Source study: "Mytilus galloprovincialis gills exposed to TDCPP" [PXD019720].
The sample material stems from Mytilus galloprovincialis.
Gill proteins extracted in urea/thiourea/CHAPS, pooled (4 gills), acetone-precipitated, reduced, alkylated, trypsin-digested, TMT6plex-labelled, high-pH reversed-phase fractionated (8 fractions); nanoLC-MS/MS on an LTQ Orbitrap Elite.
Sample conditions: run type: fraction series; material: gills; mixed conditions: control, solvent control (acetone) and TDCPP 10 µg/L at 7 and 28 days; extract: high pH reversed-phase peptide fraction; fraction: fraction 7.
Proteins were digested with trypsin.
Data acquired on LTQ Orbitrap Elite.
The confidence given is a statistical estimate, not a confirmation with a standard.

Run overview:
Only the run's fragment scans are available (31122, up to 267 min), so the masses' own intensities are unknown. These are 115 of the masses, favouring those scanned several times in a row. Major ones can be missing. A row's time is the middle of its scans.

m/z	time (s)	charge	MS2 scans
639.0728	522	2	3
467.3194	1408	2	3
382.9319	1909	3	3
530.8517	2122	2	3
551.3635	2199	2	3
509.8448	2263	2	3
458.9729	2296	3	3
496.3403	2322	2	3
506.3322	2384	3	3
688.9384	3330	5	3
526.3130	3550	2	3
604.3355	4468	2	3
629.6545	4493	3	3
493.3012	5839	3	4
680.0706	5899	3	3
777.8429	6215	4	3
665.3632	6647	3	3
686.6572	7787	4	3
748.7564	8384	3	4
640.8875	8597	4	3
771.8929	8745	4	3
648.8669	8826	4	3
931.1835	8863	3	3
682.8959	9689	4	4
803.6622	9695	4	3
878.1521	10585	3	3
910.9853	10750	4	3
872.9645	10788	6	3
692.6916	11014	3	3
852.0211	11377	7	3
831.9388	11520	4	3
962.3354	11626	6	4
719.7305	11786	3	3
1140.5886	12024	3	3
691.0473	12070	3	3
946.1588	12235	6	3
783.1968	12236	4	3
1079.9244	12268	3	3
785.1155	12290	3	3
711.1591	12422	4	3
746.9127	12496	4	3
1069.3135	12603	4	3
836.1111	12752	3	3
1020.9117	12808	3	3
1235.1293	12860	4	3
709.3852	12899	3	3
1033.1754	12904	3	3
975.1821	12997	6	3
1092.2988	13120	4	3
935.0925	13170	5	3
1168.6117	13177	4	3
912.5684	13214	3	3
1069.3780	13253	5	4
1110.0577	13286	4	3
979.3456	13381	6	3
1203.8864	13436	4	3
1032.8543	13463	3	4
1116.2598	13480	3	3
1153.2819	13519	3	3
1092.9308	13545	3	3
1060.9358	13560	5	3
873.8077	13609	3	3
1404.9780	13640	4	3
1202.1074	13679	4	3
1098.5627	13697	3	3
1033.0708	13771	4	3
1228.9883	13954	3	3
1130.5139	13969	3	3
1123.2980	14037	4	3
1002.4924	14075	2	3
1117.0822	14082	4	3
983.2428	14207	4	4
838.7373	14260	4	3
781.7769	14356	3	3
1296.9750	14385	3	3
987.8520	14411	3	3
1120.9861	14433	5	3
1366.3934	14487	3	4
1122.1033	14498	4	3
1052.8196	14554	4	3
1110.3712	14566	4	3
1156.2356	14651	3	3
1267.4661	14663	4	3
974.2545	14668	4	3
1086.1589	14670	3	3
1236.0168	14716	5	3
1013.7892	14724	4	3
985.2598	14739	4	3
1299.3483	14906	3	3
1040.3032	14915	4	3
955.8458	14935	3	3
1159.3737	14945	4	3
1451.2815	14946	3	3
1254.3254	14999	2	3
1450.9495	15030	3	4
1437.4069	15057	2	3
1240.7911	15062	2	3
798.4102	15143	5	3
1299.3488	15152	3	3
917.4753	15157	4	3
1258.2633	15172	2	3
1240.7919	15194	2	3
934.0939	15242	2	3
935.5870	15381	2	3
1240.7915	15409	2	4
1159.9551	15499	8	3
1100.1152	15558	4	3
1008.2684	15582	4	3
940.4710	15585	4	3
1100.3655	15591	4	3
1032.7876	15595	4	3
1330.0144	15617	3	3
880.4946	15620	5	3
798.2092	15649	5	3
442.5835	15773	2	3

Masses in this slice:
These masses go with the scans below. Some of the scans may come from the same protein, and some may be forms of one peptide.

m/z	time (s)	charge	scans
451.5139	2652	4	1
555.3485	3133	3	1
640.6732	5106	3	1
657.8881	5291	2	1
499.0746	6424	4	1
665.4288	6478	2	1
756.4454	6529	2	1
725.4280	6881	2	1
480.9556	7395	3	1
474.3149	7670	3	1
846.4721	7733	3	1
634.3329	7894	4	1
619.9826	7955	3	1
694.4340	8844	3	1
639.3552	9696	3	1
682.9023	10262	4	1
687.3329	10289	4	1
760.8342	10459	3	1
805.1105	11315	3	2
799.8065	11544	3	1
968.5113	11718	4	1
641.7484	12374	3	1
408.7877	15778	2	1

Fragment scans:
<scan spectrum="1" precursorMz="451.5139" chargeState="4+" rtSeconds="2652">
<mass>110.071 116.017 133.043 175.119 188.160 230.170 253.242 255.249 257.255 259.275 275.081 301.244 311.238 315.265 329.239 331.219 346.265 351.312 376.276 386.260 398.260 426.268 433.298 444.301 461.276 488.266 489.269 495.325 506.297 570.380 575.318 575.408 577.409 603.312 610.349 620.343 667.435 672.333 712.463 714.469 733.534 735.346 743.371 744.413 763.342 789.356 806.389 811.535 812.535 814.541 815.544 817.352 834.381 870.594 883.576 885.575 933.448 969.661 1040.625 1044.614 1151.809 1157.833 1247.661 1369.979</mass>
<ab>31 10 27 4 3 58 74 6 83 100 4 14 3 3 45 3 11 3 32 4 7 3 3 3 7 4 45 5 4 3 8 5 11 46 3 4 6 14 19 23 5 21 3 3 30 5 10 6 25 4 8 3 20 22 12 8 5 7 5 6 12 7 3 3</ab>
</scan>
Assigned peaks:
y1 +K[TMT6plex]	376.276
y2 +K[TMT6plex]	733.534
y3 +H	870.594
y4 +V	969.661
b1 +[TMT6plex]-V	329.239
b2 +C[Carbamidomethyl]	489.269
b3 +N	603.312
b4 +C[Carbamidomethyl]	763.342
b5 +A	834.381
b6 +V	933.448
b5-NH3	817.352
a1	301.244
a2	461.276
a3	575.318
a4	735.346
a5	806.389
immonium H	110.071
immonium C(cam)	133.043
cleaved tag	230.170
Call: [TMT6plex]-VC[Carbamidomethyl]NC[Carbamidomethyl]AVHK[TMT6plex]K[TMT6plex]
Chance of being right: 99%

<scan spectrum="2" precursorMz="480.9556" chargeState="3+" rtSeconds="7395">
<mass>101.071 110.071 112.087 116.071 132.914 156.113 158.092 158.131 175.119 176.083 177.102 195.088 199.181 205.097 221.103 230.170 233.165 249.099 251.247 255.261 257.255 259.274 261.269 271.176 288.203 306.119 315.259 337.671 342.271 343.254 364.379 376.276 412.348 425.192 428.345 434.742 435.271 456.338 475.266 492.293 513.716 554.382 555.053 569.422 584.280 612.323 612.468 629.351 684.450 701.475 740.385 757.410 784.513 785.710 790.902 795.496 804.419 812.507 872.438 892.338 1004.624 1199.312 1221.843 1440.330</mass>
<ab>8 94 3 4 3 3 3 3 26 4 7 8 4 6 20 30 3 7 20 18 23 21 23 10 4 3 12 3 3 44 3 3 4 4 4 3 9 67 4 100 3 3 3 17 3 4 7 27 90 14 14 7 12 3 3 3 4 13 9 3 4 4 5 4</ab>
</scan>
Assigned peaks:
y1 +R	175.119
y2 +I	288.203
y3 +F	435.271
y4 +G	492.293
y5 +H	629.351
y6 +Q	757.410
y7 +D	872.438
b1 +[TMT6plex]-I	343.254
b2 +L	456.338
b3 +L	569.422
b4 +D	684.450
b5 +Q	812.507
y1-NH3	158.092
y2-NH3	271.176
y4-NH3	475.266
y5-NH3	612.323
y6-NH3	740.385
a1	315.259
a2	428.345
a5	784.513
internal GF-CO	177.102
internal HG	195.088
internal GF	205.097
immonium Q	101.071
immonium H	110.071
immonium R-NH3	112.087
cleaved tag	230.170
Call: [TMT6plex]-ILLDQHGFIR
Chance of being right: 99%

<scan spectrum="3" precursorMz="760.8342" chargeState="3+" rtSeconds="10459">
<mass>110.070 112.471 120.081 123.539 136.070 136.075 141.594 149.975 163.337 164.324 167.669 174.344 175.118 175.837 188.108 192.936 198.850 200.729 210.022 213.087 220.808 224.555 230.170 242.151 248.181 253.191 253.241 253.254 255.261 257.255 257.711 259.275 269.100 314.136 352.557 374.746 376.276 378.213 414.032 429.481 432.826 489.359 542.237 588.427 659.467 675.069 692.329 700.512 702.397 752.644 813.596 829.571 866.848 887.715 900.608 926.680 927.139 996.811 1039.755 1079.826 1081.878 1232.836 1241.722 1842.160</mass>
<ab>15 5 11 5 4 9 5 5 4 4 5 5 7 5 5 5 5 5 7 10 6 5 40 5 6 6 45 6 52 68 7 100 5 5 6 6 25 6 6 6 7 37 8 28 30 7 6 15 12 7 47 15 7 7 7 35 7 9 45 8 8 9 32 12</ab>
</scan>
Assigned peaks:
y1 +K[TMT6plex]	376.276
y2 +L	489.359
y3 +V	588.427
y4 +A	659.467
y6 +GL	829.571
y7 +A	900.608
y10 +PDE	1241.722
b2 +[TMT6plex]-K[TMT6plex]I	700.512
b3 +I	813.596
b4 +I	926.680
b5 +I	1039.755
internal AGL	242.151
cleaved tag	230.170
Call: [TMT6plex]-K[TMT6plex]IIIIPDEAGLAVLK[TMT6plex]
Chance of being right: 99%

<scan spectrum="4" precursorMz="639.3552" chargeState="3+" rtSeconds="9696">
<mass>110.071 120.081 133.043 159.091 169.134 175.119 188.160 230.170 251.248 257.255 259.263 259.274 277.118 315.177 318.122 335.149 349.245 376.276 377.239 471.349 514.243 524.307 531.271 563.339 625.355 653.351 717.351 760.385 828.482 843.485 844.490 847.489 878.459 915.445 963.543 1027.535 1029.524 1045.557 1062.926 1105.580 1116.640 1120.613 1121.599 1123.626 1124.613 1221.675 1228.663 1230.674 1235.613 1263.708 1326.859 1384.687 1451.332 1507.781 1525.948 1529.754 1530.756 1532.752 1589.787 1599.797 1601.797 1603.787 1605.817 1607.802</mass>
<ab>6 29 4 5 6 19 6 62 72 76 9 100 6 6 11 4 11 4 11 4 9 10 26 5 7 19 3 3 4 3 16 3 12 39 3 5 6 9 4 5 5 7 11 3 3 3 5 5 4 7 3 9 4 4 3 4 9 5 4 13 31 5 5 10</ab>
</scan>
Assigned peaks:
y1 +R	175.119
y2 +C[Carbamidomethyl]	335.149
y4 +PV	531.271
y7 +DLK[TMT6plex]	1116.640
y8 +F	1263.708
b1 +[TMT6plex]-F	377.239
b2 +F	524.307
b3 +E	653.351
b5 +FD	915.445
y2-NH3	318.122
y4-NH3	514.243
a1	349.245
a3	625.355
immonium F	120.081
immonium C(cam)	133.043
cleaved tag	230.170
Call: [TMT6plex]-FFEFDLK[TMT6plex]PVC[Carbamidomethyl]R
Chance of being right: 99%

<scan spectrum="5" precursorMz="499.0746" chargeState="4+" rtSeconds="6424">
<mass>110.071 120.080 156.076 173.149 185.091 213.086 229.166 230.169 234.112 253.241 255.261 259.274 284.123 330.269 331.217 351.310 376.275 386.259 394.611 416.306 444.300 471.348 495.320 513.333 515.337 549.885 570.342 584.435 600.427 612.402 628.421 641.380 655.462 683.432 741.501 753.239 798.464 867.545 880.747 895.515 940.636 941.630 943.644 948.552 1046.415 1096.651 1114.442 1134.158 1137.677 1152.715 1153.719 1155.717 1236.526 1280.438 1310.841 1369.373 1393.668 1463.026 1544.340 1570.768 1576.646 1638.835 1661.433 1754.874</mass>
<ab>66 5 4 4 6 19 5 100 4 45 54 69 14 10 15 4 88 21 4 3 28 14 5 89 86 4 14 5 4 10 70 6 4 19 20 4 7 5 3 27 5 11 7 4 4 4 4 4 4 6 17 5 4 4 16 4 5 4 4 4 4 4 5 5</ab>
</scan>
Assigned peaks:
y1 +K[TMT6plex]	376.275
y2 +H	513.333
y3 +V	612.402
y4 +A	683.432
y5 +D	798.464
y6 +P	895.515
b1 +[TMT6plex]-T	331.217
b2 +L	444.300
b3 +A	515.337
b4 +I	628.421
b5 +I	741.501
b6 2+ +K[TMT6plex]	549.885
b8 +PD	1310.841
y2-H2O	495.320
a2	416.306
a4	600.427
internal PD-CO	185.091
internal PD	213.086
internal PDA	284.123
internal IK[TMT6plex]	471.348
internal K[TMT6plex]PD	570.342
internal IIK[TMT6plex]	584.435
internal K[TMT6plex]PDA	641.380
immonium H	110.071
cleaved tag	230.169
Call: [TMT6plex]-TLAIIK[TMT6plex]PDAVHK[TMT6plex]
Chance of being right: 99%

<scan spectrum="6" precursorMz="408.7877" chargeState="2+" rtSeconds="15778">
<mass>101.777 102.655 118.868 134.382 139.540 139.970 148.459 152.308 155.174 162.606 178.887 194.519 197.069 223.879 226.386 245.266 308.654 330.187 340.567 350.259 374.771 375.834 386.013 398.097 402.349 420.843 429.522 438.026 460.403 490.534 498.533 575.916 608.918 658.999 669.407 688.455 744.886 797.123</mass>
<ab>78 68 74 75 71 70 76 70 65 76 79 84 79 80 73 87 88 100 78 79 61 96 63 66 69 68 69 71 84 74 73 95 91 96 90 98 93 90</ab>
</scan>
Assigned peaks: no assignments
Call: not identified

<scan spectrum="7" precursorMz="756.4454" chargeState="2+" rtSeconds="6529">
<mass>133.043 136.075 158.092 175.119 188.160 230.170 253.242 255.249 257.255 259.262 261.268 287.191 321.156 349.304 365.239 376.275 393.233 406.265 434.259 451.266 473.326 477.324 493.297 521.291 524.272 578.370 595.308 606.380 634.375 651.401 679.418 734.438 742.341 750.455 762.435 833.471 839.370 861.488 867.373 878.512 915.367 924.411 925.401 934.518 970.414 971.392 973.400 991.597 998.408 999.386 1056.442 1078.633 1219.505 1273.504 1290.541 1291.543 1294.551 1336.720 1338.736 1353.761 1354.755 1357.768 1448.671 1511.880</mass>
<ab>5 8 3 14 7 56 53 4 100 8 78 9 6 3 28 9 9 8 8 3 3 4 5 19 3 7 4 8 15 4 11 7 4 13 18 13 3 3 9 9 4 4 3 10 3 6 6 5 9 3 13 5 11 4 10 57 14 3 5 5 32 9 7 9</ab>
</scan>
Assigned peaks:
y1 +K[TMT6plex]	376.275
y2 +T	477.324
y3 +T	578.370
y4 +T	679.418
y5 +A	750.455
y6 +Q	878.512
y7 +L	991.597
y8 +S	1078.633
b1 +[TMT6plex]-G	287.191
b2 +F	434.259
b3 +S	521.291
b4 +L	634.375
b5 +Q	762.435
b6 +A	833.471
b7 +T	934.518
y6-NH3	861.488
a2	406.265
a3	493.297
a4	606.380
a5	734.438
p	1511.880
cleaved tag	230.170
Call: [TMT6plex]-GFSLQATTTK[TMT6plex]
Chance of being right: 99%

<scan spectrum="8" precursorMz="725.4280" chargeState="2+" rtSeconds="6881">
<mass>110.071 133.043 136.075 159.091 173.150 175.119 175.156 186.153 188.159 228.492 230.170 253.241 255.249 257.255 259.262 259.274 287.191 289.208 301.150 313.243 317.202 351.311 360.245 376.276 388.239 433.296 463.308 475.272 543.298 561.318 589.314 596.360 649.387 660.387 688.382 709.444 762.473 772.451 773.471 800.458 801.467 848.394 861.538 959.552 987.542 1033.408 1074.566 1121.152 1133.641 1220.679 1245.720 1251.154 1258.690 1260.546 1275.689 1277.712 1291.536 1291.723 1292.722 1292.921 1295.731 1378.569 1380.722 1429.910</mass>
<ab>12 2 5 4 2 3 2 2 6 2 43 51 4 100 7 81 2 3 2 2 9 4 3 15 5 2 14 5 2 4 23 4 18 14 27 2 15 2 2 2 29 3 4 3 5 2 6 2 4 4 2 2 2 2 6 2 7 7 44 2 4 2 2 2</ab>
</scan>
Assigned peaks:
y1 +K[TMT6plex]	376.276
y2 +S	463.308
y3 +W	649.387
y4 +L	762.473
y5 +V	861.538
y8 +ASN	1133.641
b1 +[TMT6plex]-S	317.202
b2 +A	388.239
b3 +S	475.272
b4 +N	589.314
b5 +V	688.382
b6 +L	801.467
b7 +W	987.542
a1	289.208
a2	360.245
a4	561.318
a5	660.387
a6	773.471
a7	959.552
internal SNV	301.150
immonium W	159.091
cleaved tag	230.170
Call: [TMT6plex]-SASNVLWSK[TMT6plex]
Chance of being right: 99%

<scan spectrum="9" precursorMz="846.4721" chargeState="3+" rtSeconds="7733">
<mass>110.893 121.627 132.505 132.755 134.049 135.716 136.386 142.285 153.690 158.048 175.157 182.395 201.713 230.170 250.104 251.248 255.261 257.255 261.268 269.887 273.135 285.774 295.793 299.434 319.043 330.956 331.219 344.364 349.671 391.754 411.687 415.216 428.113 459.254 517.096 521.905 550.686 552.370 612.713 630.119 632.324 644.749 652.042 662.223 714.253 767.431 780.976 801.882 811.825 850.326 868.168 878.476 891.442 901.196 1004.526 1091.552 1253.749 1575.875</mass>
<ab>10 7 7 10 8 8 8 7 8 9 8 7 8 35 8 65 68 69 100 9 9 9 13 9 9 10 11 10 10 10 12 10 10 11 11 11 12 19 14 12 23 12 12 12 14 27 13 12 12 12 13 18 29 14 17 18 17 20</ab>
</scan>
Assigned peaks:
y4	767.431
b1 +[TMT6plex]-T	331.219
b3 +WD	632.324
b6 +SAT	891.442
b7 +L	1004.526
b8 +S	1091.552
cleaved tag	230.170
Call: [TMT6plex]-TWDSATLSPPK[TMT6plex]QPMYK[TMT6plex]
Chance of being right: 75%

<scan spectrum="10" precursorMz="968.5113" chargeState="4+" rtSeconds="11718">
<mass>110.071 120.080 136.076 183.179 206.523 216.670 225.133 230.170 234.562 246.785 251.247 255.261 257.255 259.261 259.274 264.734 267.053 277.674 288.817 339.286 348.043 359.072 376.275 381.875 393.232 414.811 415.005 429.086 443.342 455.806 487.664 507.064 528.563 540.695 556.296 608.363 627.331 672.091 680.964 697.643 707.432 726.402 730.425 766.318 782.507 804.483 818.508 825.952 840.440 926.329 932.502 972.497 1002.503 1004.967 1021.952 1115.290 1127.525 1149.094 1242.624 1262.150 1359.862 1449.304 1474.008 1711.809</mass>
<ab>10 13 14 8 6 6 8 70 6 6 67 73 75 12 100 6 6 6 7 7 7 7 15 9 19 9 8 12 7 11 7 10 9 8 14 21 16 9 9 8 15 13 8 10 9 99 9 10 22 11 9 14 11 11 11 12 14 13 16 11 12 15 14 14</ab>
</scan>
Assigned peaks:
y1 +K[TMT6plex]	376.275
y3 +MT	608.363
y4 +V	707.432
y5 +P	804.483
b1 +[TMT6plex]-Y	393.232
b2 +Y	556.296
b3 +A	627.331
b4 +V	726.402
b5 +N	840.440
immonium F	120.080
immonium Y	136.076
cleaved tag	230.170
Call: [TMT6plex]-YYAVNFPLRDGIDDDSYESIFK[TMT6plex]PVMTK[TMT6plex]
Chance of being right: 90%

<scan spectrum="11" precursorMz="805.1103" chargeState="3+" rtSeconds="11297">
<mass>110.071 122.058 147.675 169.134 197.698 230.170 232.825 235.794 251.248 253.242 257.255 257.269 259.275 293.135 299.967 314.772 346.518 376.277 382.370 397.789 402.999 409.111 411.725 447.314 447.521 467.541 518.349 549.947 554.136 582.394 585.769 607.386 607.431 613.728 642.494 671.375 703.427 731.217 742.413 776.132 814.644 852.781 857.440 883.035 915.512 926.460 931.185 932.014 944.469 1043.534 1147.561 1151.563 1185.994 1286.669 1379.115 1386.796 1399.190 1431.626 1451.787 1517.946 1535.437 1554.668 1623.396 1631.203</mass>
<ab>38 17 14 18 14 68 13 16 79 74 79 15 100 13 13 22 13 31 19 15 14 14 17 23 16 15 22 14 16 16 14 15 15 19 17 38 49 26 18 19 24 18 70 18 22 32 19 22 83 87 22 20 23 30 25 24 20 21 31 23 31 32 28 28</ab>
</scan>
Assigned peaks:
y1 +K[TMT6plex]	376.277
y2 +A	447.314
y3 +A	518.349
y5 +GQ	703.427
b3 +[TMT6plex]-FFF	671.375
b4 +A	742.413
b5 +D	857.440
b6 +S	944.469
b7 +V	1043.534
y7-NH3	915.512
b6-H2O	926.460
cleaved tag	230.170
Call: [TMT6plex]-FFFADSVIEPVQTGQAAK[TMT6plex]
Chance of being right: 99%

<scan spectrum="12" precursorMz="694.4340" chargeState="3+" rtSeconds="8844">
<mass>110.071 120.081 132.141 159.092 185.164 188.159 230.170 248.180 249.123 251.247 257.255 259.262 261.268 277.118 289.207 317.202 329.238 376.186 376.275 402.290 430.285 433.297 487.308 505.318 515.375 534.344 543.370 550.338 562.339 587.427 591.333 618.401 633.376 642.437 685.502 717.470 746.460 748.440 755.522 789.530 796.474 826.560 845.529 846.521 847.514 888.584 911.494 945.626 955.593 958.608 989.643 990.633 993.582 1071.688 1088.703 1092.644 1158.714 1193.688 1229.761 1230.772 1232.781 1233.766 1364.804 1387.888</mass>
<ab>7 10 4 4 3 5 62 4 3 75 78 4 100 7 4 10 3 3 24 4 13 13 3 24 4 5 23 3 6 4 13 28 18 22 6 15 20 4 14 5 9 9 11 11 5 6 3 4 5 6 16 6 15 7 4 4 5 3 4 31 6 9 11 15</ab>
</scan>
Assigned peaks:
y1 +K[TMT6plex]	376.275
y2 +E	505.318
y3 +L	618.401
y4 +V	717.470
y5 +E	846.521
y6 +F	993.582
y7 +V	1092.644
y8 +T	1193.688
b1 +[TMT6plex]-K[TMT6plex]	587.427
b3 +TT	789.530
b4 +V	888.584
b5 +T	989.643
b6 +V	1088.703
b8 +FE	1364.804
y2-H2O	487.308
b6-NH3	1071.688
internal VFE	376.186
immonium F	120.081
cleaved tag	230.170
Call: [TMT6plex]-K[TMT6plex]TTVTVFEVLEK[TMT6plex]
Chance of being right: 99%

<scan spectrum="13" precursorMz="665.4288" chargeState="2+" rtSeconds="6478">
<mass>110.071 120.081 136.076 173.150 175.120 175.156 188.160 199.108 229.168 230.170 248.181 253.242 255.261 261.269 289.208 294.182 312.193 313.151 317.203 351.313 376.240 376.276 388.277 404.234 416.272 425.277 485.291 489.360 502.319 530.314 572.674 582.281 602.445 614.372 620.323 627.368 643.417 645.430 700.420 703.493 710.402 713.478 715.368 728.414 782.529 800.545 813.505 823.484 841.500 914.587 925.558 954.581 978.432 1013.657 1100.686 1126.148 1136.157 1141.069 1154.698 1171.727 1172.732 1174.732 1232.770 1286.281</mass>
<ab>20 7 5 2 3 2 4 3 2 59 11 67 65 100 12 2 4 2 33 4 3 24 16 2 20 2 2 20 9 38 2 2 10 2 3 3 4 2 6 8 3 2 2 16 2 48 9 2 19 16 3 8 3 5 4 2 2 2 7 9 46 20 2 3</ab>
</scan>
Assigned peaks:
y1 +K[TMT6plex]	376.276
y2 +L	489.360
y3 +L	602.445
y4 +T	703.493
y5 +P	800.545
y6 +N	914.587
y7 +V	1013.657
b1 +[TMT6plex]-S	317.203
b2 +V	416.272
b3 +N	530.314
b4 +P	627.368
b5 +T	728.414
b6 +L	841.500
b7 +L	954.581
y5-H2O	782.529
b5-H2O	710.402
b6-H2O	823.484
a1	289.208
a2	388.277
a3	502.319
a5	700.420
a6	813.505
internal PTL-H2O	294.182
internal PTL	312.193
internal NPT	313.151
internal PTLL	425.277
cleaved tag	230.170
Call: [TMT6plex]-SVNPTLLK[TMT6plex]
Chance of being right: 99%

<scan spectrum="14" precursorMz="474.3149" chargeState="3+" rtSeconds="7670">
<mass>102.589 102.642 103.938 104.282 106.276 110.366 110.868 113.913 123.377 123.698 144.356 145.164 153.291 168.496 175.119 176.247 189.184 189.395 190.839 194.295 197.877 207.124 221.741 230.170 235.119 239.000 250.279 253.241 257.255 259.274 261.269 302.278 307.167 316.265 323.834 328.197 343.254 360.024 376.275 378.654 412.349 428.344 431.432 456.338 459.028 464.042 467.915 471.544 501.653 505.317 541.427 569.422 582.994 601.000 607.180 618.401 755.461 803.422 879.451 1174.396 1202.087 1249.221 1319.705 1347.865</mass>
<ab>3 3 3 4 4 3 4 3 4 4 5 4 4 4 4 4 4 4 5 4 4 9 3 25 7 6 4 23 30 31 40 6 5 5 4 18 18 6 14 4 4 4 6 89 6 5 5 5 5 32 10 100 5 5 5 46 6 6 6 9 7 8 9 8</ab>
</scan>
Assigned peaks:
y1 +K[TMT6plex]	376.275
y2 +E	505.317
y3 +L	618.401
y4 +H	755.461
b1 +[TMT6plex]-L	343.254
b2 +L	456.338
b3 +I	569.422
a2	428.344
a3	541.427
internal PH-CO	207.124
internal PH	235.119
cleaved tag	230.170
Call: [TMT6plex]-LLIPHLEK[TMT6plex]
Chance of being right: 98%

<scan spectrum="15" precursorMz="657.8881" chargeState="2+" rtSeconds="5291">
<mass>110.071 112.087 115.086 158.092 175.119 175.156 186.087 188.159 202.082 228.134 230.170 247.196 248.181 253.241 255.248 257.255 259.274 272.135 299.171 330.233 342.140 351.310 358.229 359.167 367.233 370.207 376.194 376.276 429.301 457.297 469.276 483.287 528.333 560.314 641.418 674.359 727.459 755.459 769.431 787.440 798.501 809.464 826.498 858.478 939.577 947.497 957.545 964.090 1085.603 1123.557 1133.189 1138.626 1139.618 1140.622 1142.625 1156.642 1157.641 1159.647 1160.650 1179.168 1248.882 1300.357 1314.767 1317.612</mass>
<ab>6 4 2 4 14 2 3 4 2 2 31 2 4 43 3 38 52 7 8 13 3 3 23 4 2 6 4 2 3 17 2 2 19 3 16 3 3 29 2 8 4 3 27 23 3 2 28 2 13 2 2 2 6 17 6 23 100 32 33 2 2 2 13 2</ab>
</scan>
Assigned peaks:
y1 +R	175.119
y3 +SN	376.194
y5 +AI	560.314
y6 +N	674.359
y7 +L	787.440
y8 +A	858.478
y9 +V	957.545
b1 +[TMT6plex]-Q	358.229
b2 +V	457.297
b3 +A	528.333
b4 +L	641.418
b5 +N	755.459
b6 +A	826.498
b7 +I	939.577
y1-NH3	158.092
y2-NH3	272.135
y3-NH3	359.167
y7-H2O	769.431
b6-NH3	809.464
a1	330.233
a2	429.301
a6	798.501
p	1314.767
internal ALN	299.171
internal ALNA	370.207
immonium R-NH3	112.087
cleaved tag	230.170
Call: [TMT6plex]-QVALNAISNR
Chance of being right: 99%

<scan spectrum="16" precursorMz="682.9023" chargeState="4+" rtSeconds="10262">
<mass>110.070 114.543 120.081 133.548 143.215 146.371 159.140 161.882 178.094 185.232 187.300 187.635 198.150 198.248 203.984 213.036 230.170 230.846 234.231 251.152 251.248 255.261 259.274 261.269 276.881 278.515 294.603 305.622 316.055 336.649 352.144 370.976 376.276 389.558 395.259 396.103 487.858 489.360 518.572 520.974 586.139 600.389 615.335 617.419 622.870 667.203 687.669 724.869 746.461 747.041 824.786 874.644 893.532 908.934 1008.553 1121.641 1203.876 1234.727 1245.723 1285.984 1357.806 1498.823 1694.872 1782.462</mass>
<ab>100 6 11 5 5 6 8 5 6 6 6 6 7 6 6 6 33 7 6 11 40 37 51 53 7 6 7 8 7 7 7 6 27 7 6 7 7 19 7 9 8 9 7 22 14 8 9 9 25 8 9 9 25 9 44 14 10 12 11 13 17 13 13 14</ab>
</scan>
Assigned peaks:
y1 +K[TMT6plex]	376.276
y2 +L	489.360
y3 +Q	617.419
y4 +E	746.461
y5 +F	893.532
y6 +D	1008.553
y7 +I	1121.641
y8 +L	1234.727
b8 2+	622.870
b9 +L	1357.806
y3-NH3	600.389
immonium H	110.070
immonium F	120.081
cleaved tag	230.170
Call: [TMT6plex]-SK[TMT6plex]EELAAGLHLIDFEQLK[TMT6plex]
Chance of being right: 99%

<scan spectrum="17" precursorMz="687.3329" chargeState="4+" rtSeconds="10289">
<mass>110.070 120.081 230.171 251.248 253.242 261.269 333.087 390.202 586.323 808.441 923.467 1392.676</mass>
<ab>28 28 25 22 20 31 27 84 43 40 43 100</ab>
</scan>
Assigned peaks:
y6	808.441
y7 +D	923.467
y11	1392.676
b1 +[TMT6plex]-C[Carbamidomethyl]	390.202
b3 +PV	586.323
internal C[Carbamidomethyl]GD	333.087
immonium H	110.070
immonium F	120.081
cleaved tag	230.171
Call: [TMT6plex]-C[Carbamidomethyl]PVTVC[Carbamidomethyl]GDVHGQFHDLMELFR
Chance of being right: 90%

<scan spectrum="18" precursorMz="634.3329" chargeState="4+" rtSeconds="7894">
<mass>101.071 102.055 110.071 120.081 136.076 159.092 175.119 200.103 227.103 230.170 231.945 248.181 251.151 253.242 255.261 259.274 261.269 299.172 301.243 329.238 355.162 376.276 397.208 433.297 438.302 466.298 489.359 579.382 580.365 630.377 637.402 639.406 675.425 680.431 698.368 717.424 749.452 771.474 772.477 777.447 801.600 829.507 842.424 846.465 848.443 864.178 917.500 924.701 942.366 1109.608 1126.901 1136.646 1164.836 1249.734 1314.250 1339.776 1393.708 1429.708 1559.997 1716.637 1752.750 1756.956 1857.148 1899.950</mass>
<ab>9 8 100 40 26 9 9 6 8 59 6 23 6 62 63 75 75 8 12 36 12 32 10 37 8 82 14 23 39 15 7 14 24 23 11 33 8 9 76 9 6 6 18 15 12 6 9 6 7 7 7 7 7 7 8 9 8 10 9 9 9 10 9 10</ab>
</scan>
Assigned peaks:
y1 +K[TMT6plex]	376.276
y2 +G	433.297
y3 +F	580.365
y4 +H	717.424
y5 +E	846.465
y6 +A	917.500
b1 +[TMT6plex]-V	329.238
b2 +H	466.298
b3 +L	579.382
b4 +T	680.431
a1	301.243
a2	438.302
internal PEQ	355.162
immonium Q	101.071
immonium E	102.055
immonium H	110.071
immonium F	120.081
immonium Y	136.076
cleaved tag	230.170
Call: [TMT6plex]-VHLTPEQASDFYAEHFGK[TMT6plex]
Chance of being right: 99%

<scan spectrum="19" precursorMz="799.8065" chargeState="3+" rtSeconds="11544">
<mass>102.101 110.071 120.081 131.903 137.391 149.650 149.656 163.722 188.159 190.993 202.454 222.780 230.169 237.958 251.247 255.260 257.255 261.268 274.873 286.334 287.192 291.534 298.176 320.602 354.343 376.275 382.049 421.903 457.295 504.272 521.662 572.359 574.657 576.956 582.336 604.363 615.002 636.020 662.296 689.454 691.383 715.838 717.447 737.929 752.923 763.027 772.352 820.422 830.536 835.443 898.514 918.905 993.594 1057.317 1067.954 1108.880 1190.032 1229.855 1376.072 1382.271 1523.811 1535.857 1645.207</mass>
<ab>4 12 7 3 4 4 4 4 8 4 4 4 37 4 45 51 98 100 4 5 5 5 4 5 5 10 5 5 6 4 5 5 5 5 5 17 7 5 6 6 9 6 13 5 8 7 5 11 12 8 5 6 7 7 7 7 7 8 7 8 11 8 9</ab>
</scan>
Assigned peaks:
y1 +K[TMT6plex]	376.275
y4 +DAE	691.383
y5 +E	820.422
b1 +[TMT6plex]-G	287.192
b3 +IG	457.295
b4 +F	604.363
b5 +I	717.447
b6 +L	830.536
b7 +Y	993.594
a5	689.454
immonium F	120.081
cleaved tag	230.169
Call: [TMT6plex]-GIGFILYNLK[TMT6plex]EDAEK[TMT6plex]
Chance of being right: 90%

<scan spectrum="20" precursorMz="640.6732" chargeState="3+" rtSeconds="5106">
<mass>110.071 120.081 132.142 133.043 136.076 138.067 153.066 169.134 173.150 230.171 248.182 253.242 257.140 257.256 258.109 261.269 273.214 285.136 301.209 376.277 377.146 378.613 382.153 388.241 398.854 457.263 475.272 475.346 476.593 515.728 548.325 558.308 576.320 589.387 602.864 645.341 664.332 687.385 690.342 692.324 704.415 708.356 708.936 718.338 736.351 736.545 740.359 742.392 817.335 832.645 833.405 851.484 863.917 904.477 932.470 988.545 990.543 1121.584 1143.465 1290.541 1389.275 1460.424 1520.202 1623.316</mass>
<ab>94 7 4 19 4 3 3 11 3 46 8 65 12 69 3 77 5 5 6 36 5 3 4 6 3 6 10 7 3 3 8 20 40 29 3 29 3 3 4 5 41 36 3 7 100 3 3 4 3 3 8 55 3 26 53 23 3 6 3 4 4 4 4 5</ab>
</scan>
Assigned peaks:
y1 +K[TMT6plex]	376.277
y2 +V	475.346
y3 +N	589.387
y4 +D	704.415
y5 +F	851.484
y6 +H	988.545
b1 +[TMT6plex]-A	301.209
b2 +S	388.241
b3 +S	475.272
b4 +T	576.320
b5 +C[Carbamidomethyl]	736.351
b6 +P	833.405
b7 +V	932.470
y4-NH3	687.385
y9-NH3 2+	664.332
b3-H2O	457.263
b4-H2O	558.308
b5-H2O	718.338
a1	273.214
a4	548.325
a5	708.356
a7	904.477
internal HF-CO	257.140
internal HF	285.136
internal FDN	377.146
immonium H	110.071
immonium F	120.081
immonium C(cam)	133.043
cleaved tag	230.171
Call: [TMT6plex]-ASSTC[Carbamidomethyl]PVHFDNVK[TMT6plex]
Chance of being right: 99%

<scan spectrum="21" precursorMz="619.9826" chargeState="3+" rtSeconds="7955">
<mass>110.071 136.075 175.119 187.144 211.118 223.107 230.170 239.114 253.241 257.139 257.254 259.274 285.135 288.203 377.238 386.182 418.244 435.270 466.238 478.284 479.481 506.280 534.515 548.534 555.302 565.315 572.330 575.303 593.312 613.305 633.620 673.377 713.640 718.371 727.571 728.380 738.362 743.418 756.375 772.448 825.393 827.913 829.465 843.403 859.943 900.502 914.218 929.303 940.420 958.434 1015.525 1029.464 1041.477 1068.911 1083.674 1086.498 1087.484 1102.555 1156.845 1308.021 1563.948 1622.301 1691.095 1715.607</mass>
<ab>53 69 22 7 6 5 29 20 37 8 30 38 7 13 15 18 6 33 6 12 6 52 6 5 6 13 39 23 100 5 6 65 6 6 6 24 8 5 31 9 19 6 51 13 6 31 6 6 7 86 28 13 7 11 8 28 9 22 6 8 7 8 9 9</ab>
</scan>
Assigned peaks:
y1 +R	175.119
y2 +L	288.203
y3 +F	435.270
y4 +H	572.330
y5 +T	673.377
y6 +V	772.448
y7 +G	829.465
y8 +A	900.502
y9 +D	1015.525
y10 +S	1102.555
b1 +[TMT6plex]-F	377.238
b2 +E	506.280
b3 +S	593.312
b4 +Y	756.375
b5 +S	843.403
b6 +D	958.434
b7 +A	1029.464
b8 +G	1086.498
y3-NH3	418.244
y4-NH3	555.302
b3-H2O	575.303
b4-H2O	738.362
b5-H2O	825.393
b6-H2O	940.420
a2	478.284
a3	565.315
a4	728.380
internal TH-CO	211.118
internal TH	239.114
internal HF-CO	257.139
internal HF	285.135
internal THF	386.182
immonium H	110.071
immonium Y	136.075
cleaved tag	230.170
Call: [TMT6plex]-FESYSDAGVTHFLR
Chance of being right: 99%

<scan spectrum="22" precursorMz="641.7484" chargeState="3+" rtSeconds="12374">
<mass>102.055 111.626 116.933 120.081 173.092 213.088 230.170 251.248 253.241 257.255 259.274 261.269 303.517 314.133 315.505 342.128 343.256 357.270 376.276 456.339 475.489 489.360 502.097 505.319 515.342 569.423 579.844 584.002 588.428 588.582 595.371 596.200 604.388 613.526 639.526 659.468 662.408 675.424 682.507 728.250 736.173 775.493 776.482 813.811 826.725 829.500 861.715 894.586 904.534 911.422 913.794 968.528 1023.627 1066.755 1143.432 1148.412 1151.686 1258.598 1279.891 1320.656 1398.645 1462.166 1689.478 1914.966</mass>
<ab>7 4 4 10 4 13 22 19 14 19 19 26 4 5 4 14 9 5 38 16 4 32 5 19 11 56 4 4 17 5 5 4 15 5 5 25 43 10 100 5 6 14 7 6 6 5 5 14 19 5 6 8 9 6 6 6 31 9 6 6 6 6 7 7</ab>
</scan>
Against scan 3, the neutral mass is about 357.26 Da lighter. The peaks in common include that scan's y1, y2, y3 and y4. Shifted by that mass: that scan's b2 to 343.256 (b1 here), b3 to 456.339 (b2 here), b4 to 569.423 (b3 here), b5 to 682.507 (b4 here).
Assigned peaks:
y1 +K[TMT6plex]	376.276
y2 +L	489.360
y3 +V	588.428
y4 +A	659.468
b1 +[TMT6plex]-I	343.256
b2 +I	456.339
b3 +I	569.423
b4 +I	682.507
b6 +PD	894.586
b7 +E	1023.627
b9 +AG	1151.686
internal PD	213.088
internal PDE	342.128
immonium E	102.055
cleaved tag	230.170
Call: [TMT6plex]-IIIIPDEAGLAVLK[TMT6plex]
Chance of being right: 99%
Probable co-eluting peptide: [TMT6plex]-LATFIETAATAVEK[TMT6plex], charge 3, m/z 641.71; its peaks: y2 505.319, b3 515.342, y3 604.388, b4 662.408, y4 675.424, b5 775.493, b6 904.534

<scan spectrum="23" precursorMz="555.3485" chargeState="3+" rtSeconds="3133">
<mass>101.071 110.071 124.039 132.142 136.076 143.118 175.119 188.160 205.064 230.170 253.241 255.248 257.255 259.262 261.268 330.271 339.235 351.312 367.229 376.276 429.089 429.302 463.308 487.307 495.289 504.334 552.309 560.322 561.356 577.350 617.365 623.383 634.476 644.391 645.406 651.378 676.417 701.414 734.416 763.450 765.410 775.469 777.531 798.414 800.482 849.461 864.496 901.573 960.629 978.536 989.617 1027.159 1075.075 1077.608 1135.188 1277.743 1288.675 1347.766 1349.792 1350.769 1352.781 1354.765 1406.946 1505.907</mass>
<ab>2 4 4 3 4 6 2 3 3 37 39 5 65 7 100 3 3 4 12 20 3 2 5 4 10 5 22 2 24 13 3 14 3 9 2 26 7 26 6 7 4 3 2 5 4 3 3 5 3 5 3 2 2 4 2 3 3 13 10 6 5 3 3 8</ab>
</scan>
Assigned peaks:
y1 +K[TMT6plex]	376.276
y2 +S	463.308
y3 +N	577.350
y4 +V	676.417
y5 +S	763.450
y6 +T	864.496
y7 +N	978.536
y8 +V	1077.608
y3-NH3	560.322
cleaved tag	230.170
Call: [TMT6plex]-K[TMT6plex]VNTSVNSK[TMT6plex]
Chance of being right: 90%

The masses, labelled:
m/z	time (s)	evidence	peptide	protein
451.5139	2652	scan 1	[TMT6plex]-VC[Carbamidomethyl]NC[Carbamidomethyl]AVHK[TMT6plex]K[TMT6plex]	protein kinase C (A0A8B6HM84)
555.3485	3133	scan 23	[TMT6plex]-K[TMT6plex]VNTSVNSK[TMT6plex]	LisH domain-containing protein (A0A8B6G1G9)
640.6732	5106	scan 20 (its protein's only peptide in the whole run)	[TMT6plex]-ASSTC[Carbamidomethyl]PVHFDNVK[TMT6plex]	Short/branched chain specific acyl-CoA dehydrogenase, mitochondrial (A0A8B6DBZ7) (rests on one peptide)
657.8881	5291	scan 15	[TMT6plex]-QVALNAISNR	CCDC113/CCDC96 coiled-coil domain-containing protein (A0A8B6D3W8)
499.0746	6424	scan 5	[TMT6plex]-TLAIIK[TMT6plex]PDAVHK[TMT6plex]	Nucleoside diphosphate kinase homolog 5 (A0A8B6DBB7)
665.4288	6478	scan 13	[TMT6plex]-SVNPTLLK[TMT6plex]	Nucleoside diphosphate kinase homolog 5 (A0A8B6DBB7)
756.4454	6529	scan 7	[TMT6plex]-GFSLQATTTK[TMT6plex]	Metalloendopeptidase (A0A8B6HR08)
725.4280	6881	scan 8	[TMT6plex]-SASNVLWSK[TMT6plex]	Metalloendopeptidase (A0A8B6HR08)
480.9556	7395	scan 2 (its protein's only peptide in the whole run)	[TMT6plex]-ILLDQHGFIR	RWD domain-containing protein (A0A8B6CQF1) (rests on one peptide)
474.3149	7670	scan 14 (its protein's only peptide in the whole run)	[TMT6plex]-LLIPHLEK[TMT6plex]	DNA ligase (A0A8B6GKL3) (rests on one peptide)
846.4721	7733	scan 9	[TMT6plex]-TWDSATLSPPK[TMT6plex]QPMYK[TMT6plex] (uncertain)	Sulfite oxidase (A0A8B6CNQ4), if the peptide is right
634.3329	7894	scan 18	[TMT6plex]-VHLTPEQASDFYAEHFGK[TMT6plex]	Nucleoside diphosphate kinase homolog 5 (A0A8B6DBB7)
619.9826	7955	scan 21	[TMT6plex]-FESYSDAGVTHFLR	Ubiquinol-cytochrome c reductase core subunit 2 (A0A8B6BL03)
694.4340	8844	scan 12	[TMT6plex]-K[TMT6plex]TTVTVFEVLEK[TMT6plex]	Phosphoribosylaminoimidazole carboxylase / phosphoribosylaminoimidazole-succinocarboxamide synthase (A0A8B6DDU4)
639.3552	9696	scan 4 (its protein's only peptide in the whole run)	[TMT6plex]-FFEFDLK[TMT6plex]PVC[Carbamidomethyl]R	E3 ubiquitin-protein ligase HERC4 (A0A8B6ERU6) (rests on one peptide)
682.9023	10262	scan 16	[TMT6plex]-SK[TMT6plex]EELAAGLHLIDFEQLK[TMT6plex]	CCDC113/CCDC96 coiled-coil domain-containing protein (A0A8B6D3W8)
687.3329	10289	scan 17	[TMT6plex]-C[Carbamidomethyl]PVTVC[Carbamidomethyl]GDVHGQFHDLMELFR	Serine/threonine-protein phosphatase (A0A8B6HGT0)
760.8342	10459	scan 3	[TMT6plex]-K[TMT6plex]IIIIPDEAGLAVLK[TMT6plex]	Uncharacterized protein (A0A8B6BMQ0)
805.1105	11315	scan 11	[TMT6plex]-FFFADSVIEPVQTGQAAK[TMT6plex]	Nucleoside diphosphate kinase homolog 5 (A0A8B6DBB7)
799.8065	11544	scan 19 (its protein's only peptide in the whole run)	[TMT6plex]-GIGFILYNLK[TMT6plex]EDAEK[TMT6plex]	ELAV like protein 2/3/4 (A0A8B6C6U9) (rests on one peptide)
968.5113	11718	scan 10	[TMT6plex]-YYAVNFPLRDGIDDDSYESIFK[TMT6plex]PVMTK[TMT6plex]	Histone deacetylase (A0A8B6CG13)
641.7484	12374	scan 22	[TMT6plex]-IIIIPDEAGLAVLK[TMT6plex]	Uncharacterized protein (A0A8B6BMQ0)
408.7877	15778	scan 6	unassigned	-

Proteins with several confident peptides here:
- Scans 3 and 22: 2 peptides of Uncharacterized protein (MGAL_10B048713, A0A8B6BMQ0). These scans cover residues 1006-1020 of its 1234 residues.
- Scans 5, 11, 13 and 18: 4 peptides of Nucleoside diphosphate kinase homolog 5 (MGAL_10B026190, A0A8B6DBB7). These scans cover residues 20-31, 52-69, 146-163 and 169-176 of its 214 residues.
- Scans 7 and 8: 2 peptides of Metalloendopeptidase (MGAL_10B021822, A0A8B6HR08). These scans cover residues 415-424 and 560-568 of its 1039 residues.
- Scans 15 and 16: 2 peptides of CCDC113/CCDC96 coiled-coil domain-containing protein (MGAL_10B014763, A0A8B6D3W8). These scans cover residues 352-361 and 408-425 of its 567 residues.